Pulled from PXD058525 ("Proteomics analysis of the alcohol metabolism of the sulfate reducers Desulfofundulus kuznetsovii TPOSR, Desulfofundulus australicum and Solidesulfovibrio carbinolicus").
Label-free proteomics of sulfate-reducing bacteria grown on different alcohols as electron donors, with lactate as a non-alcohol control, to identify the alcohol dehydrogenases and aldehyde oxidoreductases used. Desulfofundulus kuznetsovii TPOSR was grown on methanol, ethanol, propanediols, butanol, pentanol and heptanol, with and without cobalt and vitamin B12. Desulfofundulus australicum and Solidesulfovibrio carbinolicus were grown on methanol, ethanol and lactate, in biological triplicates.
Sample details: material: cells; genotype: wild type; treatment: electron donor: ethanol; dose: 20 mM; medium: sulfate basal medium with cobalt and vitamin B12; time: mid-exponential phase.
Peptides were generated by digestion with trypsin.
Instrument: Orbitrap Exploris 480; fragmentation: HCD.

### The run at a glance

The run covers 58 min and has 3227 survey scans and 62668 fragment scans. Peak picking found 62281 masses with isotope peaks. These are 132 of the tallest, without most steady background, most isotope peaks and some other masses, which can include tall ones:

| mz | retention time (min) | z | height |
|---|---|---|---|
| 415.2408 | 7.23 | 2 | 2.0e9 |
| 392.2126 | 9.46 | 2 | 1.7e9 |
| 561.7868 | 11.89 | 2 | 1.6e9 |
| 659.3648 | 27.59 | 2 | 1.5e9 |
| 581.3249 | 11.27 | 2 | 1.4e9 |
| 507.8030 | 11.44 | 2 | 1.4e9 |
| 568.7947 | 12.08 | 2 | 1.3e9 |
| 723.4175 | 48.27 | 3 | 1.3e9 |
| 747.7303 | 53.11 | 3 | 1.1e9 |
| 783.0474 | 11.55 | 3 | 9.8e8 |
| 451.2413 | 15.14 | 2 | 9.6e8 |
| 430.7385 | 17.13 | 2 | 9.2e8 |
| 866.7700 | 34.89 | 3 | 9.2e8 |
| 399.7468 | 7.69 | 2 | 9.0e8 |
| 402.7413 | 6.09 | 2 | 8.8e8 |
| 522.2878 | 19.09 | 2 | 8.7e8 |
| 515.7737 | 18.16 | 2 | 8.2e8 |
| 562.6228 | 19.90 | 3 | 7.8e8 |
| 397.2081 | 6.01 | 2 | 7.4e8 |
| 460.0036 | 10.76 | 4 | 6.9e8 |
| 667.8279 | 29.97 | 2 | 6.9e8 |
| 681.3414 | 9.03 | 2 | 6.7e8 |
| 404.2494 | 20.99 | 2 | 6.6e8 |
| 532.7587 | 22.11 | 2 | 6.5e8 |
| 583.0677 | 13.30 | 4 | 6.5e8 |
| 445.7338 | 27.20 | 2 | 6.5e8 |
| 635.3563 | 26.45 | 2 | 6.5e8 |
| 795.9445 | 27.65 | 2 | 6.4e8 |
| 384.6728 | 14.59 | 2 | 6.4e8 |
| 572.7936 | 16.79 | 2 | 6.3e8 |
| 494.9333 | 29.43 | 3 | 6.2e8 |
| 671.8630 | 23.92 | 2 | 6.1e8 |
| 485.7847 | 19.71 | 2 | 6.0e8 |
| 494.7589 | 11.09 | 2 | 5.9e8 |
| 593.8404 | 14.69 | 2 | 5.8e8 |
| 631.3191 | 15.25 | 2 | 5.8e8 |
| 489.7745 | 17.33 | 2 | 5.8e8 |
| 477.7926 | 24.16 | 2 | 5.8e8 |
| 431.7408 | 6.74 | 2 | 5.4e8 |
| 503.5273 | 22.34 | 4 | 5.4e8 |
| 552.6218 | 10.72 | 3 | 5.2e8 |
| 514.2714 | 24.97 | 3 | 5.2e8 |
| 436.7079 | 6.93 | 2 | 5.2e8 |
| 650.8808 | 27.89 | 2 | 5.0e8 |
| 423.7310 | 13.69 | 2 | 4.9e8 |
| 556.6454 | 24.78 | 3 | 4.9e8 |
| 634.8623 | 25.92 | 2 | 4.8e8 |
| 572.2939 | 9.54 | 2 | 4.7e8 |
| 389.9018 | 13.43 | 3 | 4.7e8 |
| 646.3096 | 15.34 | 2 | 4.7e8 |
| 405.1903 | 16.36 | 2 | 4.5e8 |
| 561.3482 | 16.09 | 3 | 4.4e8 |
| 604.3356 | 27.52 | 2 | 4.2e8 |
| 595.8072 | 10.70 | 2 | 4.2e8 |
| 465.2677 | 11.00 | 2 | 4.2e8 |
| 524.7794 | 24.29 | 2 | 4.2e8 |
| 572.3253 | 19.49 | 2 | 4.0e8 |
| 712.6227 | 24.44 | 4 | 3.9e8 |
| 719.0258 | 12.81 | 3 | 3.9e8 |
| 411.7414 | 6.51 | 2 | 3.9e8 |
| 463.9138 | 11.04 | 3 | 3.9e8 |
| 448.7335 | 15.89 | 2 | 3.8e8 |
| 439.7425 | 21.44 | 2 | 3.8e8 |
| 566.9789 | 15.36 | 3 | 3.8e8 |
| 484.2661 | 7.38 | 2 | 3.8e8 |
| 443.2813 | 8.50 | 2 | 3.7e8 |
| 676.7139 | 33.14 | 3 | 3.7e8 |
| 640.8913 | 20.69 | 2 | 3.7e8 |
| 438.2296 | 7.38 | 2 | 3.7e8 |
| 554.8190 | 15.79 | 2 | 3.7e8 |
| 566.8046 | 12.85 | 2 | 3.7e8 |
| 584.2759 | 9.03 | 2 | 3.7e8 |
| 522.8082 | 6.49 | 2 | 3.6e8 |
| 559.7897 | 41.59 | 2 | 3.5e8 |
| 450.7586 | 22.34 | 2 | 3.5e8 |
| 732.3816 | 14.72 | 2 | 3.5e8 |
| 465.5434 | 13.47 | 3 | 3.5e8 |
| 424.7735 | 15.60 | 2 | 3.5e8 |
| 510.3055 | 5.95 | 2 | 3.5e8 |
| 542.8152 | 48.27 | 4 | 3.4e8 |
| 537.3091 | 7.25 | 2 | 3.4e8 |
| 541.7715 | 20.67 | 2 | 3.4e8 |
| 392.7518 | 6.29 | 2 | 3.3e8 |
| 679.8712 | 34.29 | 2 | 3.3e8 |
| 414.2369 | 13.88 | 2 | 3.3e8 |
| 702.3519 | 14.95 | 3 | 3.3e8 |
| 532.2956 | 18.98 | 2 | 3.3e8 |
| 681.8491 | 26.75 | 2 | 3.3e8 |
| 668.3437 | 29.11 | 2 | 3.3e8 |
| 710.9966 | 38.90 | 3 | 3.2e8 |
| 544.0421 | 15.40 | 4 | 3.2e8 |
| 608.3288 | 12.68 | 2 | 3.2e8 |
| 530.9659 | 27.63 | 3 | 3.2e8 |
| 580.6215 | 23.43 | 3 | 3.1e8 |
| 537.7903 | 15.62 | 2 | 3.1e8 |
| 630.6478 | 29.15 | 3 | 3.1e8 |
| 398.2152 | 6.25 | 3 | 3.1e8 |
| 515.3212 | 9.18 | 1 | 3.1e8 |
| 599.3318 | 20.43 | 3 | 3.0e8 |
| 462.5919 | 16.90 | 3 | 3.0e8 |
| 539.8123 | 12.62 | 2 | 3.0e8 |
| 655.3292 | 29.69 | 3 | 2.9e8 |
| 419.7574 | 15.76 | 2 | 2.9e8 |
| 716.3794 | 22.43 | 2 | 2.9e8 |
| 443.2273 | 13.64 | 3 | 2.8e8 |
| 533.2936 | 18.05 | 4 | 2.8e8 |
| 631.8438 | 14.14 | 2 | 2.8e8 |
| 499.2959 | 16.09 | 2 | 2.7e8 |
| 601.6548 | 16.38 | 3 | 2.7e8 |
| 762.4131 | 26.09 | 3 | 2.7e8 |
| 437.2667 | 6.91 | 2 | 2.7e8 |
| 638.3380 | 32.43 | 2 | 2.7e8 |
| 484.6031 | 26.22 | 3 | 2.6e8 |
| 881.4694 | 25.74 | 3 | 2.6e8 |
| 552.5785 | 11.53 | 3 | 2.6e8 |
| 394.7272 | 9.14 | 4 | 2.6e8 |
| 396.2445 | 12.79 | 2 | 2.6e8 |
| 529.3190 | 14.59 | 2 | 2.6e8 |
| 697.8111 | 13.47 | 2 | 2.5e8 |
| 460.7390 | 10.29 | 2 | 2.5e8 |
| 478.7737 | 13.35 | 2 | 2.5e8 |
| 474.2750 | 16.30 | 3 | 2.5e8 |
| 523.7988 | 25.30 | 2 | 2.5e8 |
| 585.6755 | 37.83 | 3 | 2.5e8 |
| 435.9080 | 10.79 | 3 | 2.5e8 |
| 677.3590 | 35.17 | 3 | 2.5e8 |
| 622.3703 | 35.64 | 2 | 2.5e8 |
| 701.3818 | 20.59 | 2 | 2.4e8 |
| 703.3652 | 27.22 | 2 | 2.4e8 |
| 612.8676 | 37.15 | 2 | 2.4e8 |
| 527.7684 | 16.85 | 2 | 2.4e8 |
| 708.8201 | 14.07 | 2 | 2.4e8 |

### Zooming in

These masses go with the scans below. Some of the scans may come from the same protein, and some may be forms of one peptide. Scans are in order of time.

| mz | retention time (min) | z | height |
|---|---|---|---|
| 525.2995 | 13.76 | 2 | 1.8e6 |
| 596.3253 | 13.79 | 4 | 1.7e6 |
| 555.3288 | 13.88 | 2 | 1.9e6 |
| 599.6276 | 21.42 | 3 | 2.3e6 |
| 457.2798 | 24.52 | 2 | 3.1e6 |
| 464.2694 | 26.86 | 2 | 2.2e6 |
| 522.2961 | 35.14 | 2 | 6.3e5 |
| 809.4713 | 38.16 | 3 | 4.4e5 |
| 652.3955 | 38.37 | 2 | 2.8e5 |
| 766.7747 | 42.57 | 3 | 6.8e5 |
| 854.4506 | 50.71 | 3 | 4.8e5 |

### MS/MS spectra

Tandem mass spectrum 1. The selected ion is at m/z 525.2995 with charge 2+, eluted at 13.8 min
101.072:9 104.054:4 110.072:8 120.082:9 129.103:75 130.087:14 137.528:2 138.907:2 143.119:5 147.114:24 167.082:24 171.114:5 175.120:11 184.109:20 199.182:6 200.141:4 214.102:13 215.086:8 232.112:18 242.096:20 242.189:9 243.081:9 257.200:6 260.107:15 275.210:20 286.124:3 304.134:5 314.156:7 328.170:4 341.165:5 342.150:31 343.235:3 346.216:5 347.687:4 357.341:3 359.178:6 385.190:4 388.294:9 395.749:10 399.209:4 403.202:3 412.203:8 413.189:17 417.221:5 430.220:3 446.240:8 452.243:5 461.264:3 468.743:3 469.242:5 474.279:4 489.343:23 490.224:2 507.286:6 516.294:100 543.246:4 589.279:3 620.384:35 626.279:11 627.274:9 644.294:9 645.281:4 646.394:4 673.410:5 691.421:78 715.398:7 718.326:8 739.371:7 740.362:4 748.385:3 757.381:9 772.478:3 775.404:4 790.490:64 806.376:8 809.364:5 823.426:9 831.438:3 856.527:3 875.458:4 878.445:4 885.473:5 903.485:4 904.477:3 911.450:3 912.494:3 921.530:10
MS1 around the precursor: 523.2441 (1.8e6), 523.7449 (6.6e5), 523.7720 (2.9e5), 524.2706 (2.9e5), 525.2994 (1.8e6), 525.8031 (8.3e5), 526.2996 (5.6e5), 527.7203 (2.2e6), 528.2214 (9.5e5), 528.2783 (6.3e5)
Match: QMVAMTLKK [confident, 99%]
Fragment annotation:
ion	m/z
a1	101.07
imm(M)	104.05
y1-H2O	129.10
y1-NH3	130.09
VA-CO internal	143.12
y1	147.11
VA internal	171.11
a2	232.11
b2-H2O	242.10
LK internal	242.19
b2-NH3	243.08
y2-H2O	257.20
b2	260.11
y2	275.21
AMT-H2O internal	286.12
AMT internal	304.13
b3-H2O	341.17
b3-NH3	342.15
TLK internal	343.24
y6++	346.22
b3	359.18
y3	388.29
y7++	395.75
VAMT internal	403.20
b4-H2O	412.20
b4-NH3	413.19
AMTL internal	417.22
b8++	452.24
MTLK internal	474.28
y4	489.34
precursor-H2O++	516.29
b5-H2O	543.25
y5	620.38
b6-H2O	644.29
b6-NH3	645.28
y6-H2O	673.41
y6	691.42
b7-H2O	757.38
y7-H2O	772.48
y7	790.49
b8-H2O	885.47
b8	903.49
y8	921.53

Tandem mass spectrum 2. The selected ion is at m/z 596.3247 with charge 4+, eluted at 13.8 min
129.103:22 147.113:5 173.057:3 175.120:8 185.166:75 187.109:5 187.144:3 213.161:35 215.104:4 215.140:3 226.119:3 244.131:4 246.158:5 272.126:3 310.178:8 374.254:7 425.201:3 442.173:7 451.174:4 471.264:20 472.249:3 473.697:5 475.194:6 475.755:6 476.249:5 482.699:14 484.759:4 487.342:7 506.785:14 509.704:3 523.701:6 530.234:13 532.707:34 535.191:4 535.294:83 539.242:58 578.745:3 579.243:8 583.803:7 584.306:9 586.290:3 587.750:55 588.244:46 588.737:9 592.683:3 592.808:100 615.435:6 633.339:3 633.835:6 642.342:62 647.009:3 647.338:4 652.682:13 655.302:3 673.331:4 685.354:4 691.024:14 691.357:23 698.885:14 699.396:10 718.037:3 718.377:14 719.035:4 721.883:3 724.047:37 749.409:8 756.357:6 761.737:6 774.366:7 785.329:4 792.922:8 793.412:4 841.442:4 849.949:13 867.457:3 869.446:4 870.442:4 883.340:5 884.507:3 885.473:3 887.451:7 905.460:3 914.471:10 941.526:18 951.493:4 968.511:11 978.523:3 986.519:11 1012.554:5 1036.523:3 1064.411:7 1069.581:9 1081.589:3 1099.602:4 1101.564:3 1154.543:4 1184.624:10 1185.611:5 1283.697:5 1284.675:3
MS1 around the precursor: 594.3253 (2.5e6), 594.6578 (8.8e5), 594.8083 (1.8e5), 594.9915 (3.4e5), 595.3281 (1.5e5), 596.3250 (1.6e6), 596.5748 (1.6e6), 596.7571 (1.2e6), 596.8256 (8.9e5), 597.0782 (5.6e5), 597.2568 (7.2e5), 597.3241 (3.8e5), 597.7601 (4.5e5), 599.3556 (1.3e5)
Match: unknown

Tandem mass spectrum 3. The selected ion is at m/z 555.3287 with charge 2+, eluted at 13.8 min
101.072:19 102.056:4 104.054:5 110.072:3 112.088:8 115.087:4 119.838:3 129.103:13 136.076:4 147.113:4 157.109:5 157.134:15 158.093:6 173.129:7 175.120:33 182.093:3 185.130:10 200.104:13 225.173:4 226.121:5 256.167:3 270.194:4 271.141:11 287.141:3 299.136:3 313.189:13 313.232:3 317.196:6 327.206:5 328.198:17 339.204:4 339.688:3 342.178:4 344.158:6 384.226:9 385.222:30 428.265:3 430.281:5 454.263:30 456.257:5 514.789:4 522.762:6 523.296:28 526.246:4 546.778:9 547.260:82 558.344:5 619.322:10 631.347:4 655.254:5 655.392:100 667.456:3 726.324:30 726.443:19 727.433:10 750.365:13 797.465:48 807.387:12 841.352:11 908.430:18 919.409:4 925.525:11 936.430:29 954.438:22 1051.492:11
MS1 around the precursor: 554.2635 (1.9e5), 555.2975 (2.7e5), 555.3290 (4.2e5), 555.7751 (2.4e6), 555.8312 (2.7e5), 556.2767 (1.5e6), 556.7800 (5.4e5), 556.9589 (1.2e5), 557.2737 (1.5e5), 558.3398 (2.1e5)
Match: LAQAAPQLAAR [confident, 99%]
Fragment annotation:
ion	m/z
imm(Q)	101.07
imm(R-NH3)	112.09
y1-H2O	157.11
a2	157.13
y1-NH3	158.09
y1	175.12
b2	185.13
LAA internal	256.17
AQA internal	271.14
b3	313.19
y3	317.20
y6++	328.20
PQL internal	339.20
AQAA internal	342.18
b4	384.23
y4	430.28
y5	558.34
y6	655.39
y7	726.44
y8	797.47
y9	925.53

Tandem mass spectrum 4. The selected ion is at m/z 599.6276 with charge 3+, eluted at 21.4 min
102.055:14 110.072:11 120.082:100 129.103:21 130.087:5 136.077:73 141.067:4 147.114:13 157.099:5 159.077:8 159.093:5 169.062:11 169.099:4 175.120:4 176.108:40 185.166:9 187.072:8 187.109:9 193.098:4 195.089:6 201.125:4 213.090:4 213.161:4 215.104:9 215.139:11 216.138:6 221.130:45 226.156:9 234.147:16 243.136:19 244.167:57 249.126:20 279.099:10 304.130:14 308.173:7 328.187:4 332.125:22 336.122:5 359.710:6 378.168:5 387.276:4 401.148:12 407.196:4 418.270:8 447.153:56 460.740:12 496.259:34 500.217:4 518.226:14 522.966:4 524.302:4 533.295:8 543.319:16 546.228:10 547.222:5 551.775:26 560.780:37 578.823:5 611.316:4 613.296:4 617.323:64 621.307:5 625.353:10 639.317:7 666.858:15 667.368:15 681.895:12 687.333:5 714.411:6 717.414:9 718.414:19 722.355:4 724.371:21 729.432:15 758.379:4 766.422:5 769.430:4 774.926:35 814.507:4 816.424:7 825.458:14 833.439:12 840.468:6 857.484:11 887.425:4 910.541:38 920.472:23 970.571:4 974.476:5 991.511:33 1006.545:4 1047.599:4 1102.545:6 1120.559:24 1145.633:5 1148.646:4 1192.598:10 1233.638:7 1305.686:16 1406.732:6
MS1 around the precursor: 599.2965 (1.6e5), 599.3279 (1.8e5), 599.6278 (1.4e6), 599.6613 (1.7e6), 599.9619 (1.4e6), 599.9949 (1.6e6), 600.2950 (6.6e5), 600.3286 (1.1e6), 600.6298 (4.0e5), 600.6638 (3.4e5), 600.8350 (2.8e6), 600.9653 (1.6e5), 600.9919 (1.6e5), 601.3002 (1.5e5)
Match: EGYDVIEASDGKDALSK [confident, 99%]
Fragment annotation:
ion	m/z
a1	102.06
y1-H2O	129.10
y1-NH3	130.09
imm(Y)	136.08
y1	147.11
a2	159.08
b2-H2O	169.06
VI-CO internal	185.17
b2	187.07
DV-CO internal	187.11
y4-NH3++	201.13
VI internal	213.16
DV internal	215.10
IE-CO internal	215.14
y2-H2O	216.14
y2	234.15
IE internal	243.14
YD internal	279.10
DVI internal	328.19
b3-H2O	332.13
GYD internal	336.12
y7++	359.71
YDV internal	378.17
y4	418.27
b4-H2O	447.15
y9++	460.74
y10++	496.26
y5	533.30
b5-H2O	546.23
y11-H2O++	551.78
y11++	560.78
y12++	617.32
y13++	666.86
y7	718.41
y14++	724.37
y8	833.44
y9	920.47
y10-NH3	974.48
y10	991.51
y11-H2O	1102.55
y11	1120.56
y12	1233.64

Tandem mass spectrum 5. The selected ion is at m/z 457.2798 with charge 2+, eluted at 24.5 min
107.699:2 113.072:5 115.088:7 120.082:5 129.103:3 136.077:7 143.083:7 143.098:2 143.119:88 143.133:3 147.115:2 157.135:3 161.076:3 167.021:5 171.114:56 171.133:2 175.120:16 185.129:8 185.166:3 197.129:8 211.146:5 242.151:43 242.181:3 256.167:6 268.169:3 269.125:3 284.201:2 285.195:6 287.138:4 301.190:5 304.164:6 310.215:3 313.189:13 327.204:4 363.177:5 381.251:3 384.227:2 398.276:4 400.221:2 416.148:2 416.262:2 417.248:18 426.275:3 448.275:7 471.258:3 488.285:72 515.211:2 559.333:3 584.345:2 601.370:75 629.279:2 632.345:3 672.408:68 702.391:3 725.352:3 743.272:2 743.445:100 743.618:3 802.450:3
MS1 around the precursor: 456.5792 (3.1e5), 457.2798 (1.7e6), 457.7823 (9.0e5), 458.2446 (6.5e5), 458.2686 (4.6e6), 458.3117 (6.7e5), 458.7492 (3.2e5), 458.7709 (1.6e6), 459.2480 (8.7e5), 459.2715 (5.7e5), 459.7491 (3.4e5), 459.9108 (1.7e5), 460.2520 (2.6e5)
Match: GLAALAIER [probable, 95%]; or GLAALALER [unlikely, 5%]
Fragment annotation, assuming the first:
ion	m/z
AA-CO internal	115.09
AA internal	143.08
a2	143.12
LA-CO internal	157.14
b2	171.11
y1	175.12
LA internal	185.13
b3	242.15
LAA internal	256.17
a4	285.20
y2-NH3	287.14
y5++	301.19
y2	304.16
b4	313.19
AALA internal	327.20
a5	398.28
y3-NH3	400.22
y3	417.25
b5	426.28
precursor-H2O++	448.28
y4-NH3	471.26
y4	488.29
y5-NH3	584.35
y5	601.37
y6	672.41
y7	743.45

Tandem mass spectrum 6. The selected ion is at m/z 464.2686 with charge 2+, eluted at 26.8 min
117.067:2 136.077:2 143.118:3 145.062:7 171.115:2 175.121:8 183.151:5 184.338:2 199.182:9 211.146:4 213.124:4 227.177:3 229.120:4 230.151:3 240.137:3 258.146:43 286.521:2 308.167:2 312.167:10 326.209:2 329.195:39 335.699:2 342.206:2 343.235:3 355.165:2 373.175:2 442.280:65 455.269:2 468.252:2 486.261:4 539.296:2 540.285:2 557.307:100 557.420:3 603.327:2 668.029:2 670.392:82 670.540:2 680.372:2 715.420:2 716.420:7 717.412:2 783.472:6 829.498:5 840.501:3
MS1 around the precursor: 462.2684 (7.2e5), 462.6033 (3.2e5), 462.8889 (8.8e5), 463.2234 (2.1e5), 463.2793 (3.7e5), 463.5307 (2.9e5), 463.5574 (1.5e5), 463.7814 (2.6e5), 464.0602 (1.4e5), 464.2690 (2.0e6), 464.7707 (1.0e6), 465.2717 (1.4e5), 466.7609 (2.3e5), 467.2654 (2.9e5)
Match: SGLLDLPGR [confident, 99%]
Fragment annotation:
ion	m/z
a2	117.07
GL-CO internal	143.12
b2	145.06
GL internal	171.12
y1	175.12
LP-CO internal	183.15
LL-CO internal	199.18
LP internal	211.15
LL internal	227.18
LD internal	229.12
a3	230.15
b3-H2O	240.14
b3	258.15
y3-NH3	312.17
y3	329.20
y6++	335.70
LLD internal	342.21
y4	442.28
precursor-H2O++	455.27
b5-H2O	468.25
b5	486.26
y5-H2O	539.30
y5-NH3	540.29
y5	557.31
y6	670.39
y7	783.47
y8	840.50

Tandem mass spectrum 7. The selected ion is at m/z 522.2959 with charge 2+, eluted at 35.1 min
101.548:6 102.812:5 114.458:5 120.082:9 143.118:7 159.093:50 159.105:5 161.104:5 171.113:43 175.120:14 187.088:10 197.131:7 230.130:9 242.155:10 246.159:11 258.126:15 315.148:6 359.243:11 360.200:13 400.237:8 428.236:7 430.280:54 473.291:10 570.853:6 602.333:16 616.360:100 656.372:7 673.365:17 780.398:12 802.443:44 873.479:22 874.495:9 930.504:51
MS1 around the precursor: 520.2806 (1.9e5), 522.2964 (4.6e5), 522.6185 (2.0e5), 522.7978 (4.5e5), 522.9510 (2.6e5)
Match: LGAWWAIAR [confident, 99%]
Fragment annotation:
ion	m/z
a2	143.12
imm(W)	159.09
b2	171.11
y1	175.12
AW-CO internal	230.13
b3	242.16
y2	246.16
AW internal	258.13
GAW internal	315.15
y3	359.24
a4	400.24
b4	428.24
y4	430.28
y5	616.36
y6	802.44
y7	873.48
y8	930.50

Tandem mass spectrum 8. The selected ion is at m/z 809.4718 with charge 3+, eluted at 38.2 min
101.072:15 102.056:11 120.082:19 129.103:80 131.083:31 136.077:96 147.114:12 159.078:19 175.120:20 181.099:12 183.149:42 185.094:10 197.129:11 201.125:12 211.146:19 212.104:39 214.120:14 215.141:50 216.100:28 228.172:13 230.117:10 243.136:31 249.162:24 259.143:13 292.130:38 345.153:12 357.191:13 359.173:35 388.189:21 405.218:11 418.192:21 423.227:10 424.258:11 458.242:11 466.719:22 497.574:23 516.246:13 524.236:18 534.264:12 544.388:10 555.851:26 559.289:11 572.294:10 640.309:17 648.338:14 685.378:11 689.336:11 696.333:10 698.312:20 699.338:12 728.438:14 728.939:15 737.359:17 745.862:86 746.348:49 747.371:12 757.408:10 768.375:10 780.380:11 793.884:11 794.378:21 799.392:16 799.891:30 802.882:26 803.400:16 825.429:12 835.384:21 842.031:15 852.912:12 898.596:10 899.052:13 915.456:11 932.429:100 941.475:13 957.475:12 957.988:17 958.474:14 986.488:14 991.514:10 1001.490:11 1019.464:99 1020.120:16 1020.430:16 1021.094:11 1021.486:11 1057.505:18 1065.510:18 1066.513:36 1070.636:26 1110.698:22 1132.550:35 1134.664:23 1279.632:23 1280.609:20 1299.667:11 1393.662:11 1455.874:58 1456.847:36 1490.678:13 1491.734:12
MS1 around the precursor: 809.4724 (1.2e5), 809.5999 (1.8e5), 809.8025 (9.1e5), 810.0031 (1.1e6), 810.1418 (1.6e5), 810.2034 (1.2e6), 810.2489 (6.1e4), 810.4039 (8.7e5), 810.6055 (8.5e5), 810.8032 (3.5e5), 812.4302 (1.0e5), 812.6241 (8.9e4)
Match: SAGATGWIVKPFTPDQLLAVVKK [probable, 90%]
Fragment annotation:
ion	m/z
imm(Q)	101.07
imm(F)	120.08
y1-H2O	129.10
a2	131.08
y1	147.11
b2	159.08
b3	216.10
b5	388.19
y5	544.39
y10++	555.85
y13++	728.44
y13++ M+1	728.94
b9-H2O	825.43
y15++	842.03
y18++	1020.12
y19++	1070.64
y10	1110.70
y21++	1134.66
b13-NH3	1299.67
y13	1455.87
Probable second peptide in the scan: EIYQPWHTFKDNVGISTDPIVNPNFISPHNFMMR/5 at m/z 809.80, with y1 175.12, b2 243.14, b4 534.26, y7 932.43, y8 1019.46, y9 1132.55, y11 1393.66

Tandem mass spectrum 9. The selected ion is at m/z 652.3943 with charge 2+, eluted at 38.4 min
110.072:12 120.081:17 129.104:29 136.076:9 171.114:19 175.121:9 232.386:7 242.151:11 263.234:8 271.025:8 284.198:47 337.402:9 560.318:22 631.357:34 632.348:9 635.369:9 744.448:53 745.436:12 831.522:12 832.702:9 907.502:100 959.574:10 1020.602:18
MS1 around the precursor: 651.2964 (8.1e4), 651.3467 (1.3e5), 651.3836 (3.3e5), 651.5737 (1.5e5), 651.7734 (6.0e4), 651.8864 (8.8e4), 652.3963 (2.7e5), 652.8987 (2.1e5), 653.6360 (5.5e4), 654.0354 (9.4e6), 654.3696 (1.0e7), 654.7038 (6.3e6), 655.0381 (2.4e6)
Match: LGLIYLATNLGR [confident, 99%]
Fragment annotation:
ion	m/z
imm(Y)	136.08
b2	171.11
y1	175.12
b3	284.20
y5	560.32
y6	631.36
y7	744.45
y8	907.50
b9	959.57
y9	1020.60

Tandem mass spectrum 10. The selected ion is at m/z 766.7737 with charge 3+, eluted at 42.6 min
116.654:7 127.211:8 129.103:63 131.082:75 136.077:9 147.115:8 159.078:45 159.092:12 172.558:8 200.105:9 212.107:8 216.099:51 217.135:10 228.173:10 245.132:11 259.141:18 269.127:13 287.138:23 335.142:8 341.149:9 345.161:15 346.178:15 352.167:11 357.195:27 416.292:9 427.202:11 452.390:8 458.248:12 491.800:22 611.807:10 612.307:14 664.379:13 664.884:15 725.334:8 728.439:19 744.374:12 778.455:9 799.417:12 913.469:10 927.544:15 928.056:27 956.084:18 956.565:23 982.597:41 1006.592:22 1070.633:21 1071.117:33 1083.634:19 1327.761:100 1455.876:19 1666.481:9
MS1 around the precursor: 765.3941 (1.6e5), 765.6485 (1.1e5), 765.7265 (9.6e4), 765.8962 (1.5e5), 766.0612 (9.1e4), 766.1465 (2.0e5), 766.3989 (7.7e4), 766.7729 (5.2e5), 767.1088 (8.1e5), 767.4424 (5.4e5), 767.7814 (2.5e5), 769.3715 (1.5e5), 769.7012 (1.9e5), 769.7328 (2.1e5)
Compared with scan 8, this peptide measures about 128.09 Da lighter. Shared peaks include scan 8's b2, b3 and y1. Moved by the same mass, divided by the ion's charge: scan 8's y5 to 416.29 (y4 here), y10 to 982.60 (y9 here), y10++ to 491.80 (y9++ here), y13 to 1327.76 (y12 here), y13++ to 664.38 (y12++ here).
Match: SAGATGWIVKPFTPDQLLAVVK [confident, 99%]
Fragment annotation:
ion	m/z
y1-H2O	129.10
a2	131.08
y1	147.12
b2	159.08
imm(W)	159.09
AGA internal	200.11
b3	216.10
PF-CO internal	217.14
y2-H2O	228.17
PF internal	245.13
a4	259.14
b4-H2O	269.13
b4	287.14
PDQ internal	341.15
TGW internal	345.16
PFT internal	346.18
GWI internal	357.20
y4	416.29
b6-H2O	427.20
TGWI internal	458.25
y9++	491.80
y12++	664.38
y12++ M+1	664.88
y13++	728.44
b8	744.37
y16++	927.54
y17++	956.08
y9	982.60
y18++	1006.59
y20++	1070.63
y10	1083.63
y12	1327.76
y13	1455.88

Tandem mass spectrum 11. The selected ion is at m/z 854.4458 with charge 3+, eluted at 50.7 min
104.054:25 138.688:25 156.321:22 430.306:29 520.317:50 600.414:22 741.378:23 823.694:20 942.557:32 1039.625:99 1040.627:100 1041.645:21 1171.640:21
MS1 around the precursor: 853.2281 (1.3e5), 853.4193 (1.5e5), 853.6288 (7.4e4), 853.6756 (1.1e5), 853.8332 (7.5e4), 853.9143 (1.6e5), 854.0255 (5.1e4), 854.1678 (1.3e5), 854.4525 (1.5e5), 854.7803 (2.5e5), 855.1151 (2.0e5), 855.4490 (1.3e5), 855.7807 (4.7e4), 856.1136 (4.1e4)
Match: MSGTIDMVITDLNMPNLDGIGLIK [possible, 60%]
Fragment annotation:
ion	m/z
imm(M)	104.05
y4	430.31
y10++	520.32
y6	600.41
y10	1039.63
y10 M+1	1040.63

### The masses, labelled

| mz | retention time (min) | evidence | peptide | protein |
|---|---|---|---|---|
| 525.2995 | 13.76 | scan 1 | QMVAMTLKK | Response regulator (A0A4P6HQ40) |
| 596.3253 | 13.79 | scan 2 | unknown | - |
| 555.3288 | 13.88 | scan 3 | LAQAAPQLAAR | HEAT repeat domain-containing protein (A0A4P6HGZ0) |
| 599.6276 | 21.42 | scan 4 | EGYDVIEASDGKDALSK | Response regulator (A0A4P6HQ40) |
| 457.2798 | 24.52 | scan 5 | GLAALAIER | HEAT repeat domain-containing protein (A0A4P6HGZ0) |
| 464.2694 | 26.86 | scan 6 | SGLLDLPGR | Chromosome partitioning protein ParB (A0A4P6HRE0) |
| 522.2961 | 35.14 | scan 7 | LGAWWAIAR | HEAT repeat domain-containing protein (A0A4P6HGZ0) |
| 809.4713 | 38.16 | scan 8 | SAGATGWIVKPFTPDQLLAVVKK | Response regulator (A0A4P6HQ40) |
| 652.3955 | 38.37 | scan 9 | LGLIYLATNLGR | Chromosome partitioning protein ParB (A0A4P6HRE0) |
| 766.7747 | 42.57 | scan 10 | SAGATGWIVKPFTPDQLLAVVK | Response regulator (A0A4P6HQ40) |
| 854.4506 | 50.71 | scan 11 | MSGTIDMVITDLNMPNLDGIGLIK (uncertain) | Response regulator (A0A4P6HQ40), if the peptide is right |

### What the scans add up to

- Scans 1, 4, 8 and 10: 4 peptides of Response regulator (C3Y92_08805, A0A4P6HQ40, Solidesulfovibrio carbinolicus). These scans cover residues 16-41 and 95-117 of its 120 residues. Scan 11 may belong here too.
- Scans 3, 5 and 7: 3 peptides of HEAT repeat domain-containing protein (C3Y92_02870, A0A4P6HGZ0, Solidesulfovibrio carbinolicus). These scans cover residues 138-157 and 175-183 of its 234 residues.
- Scans 6 and 9: 2 peptides of Chromosome partitioning protein ParB (C3Y92_19555, A0A4P6HRE0, Solidesulfovibrio carbinolicus). These scans cover residues 98-109 and 228-236 of its 339 residues.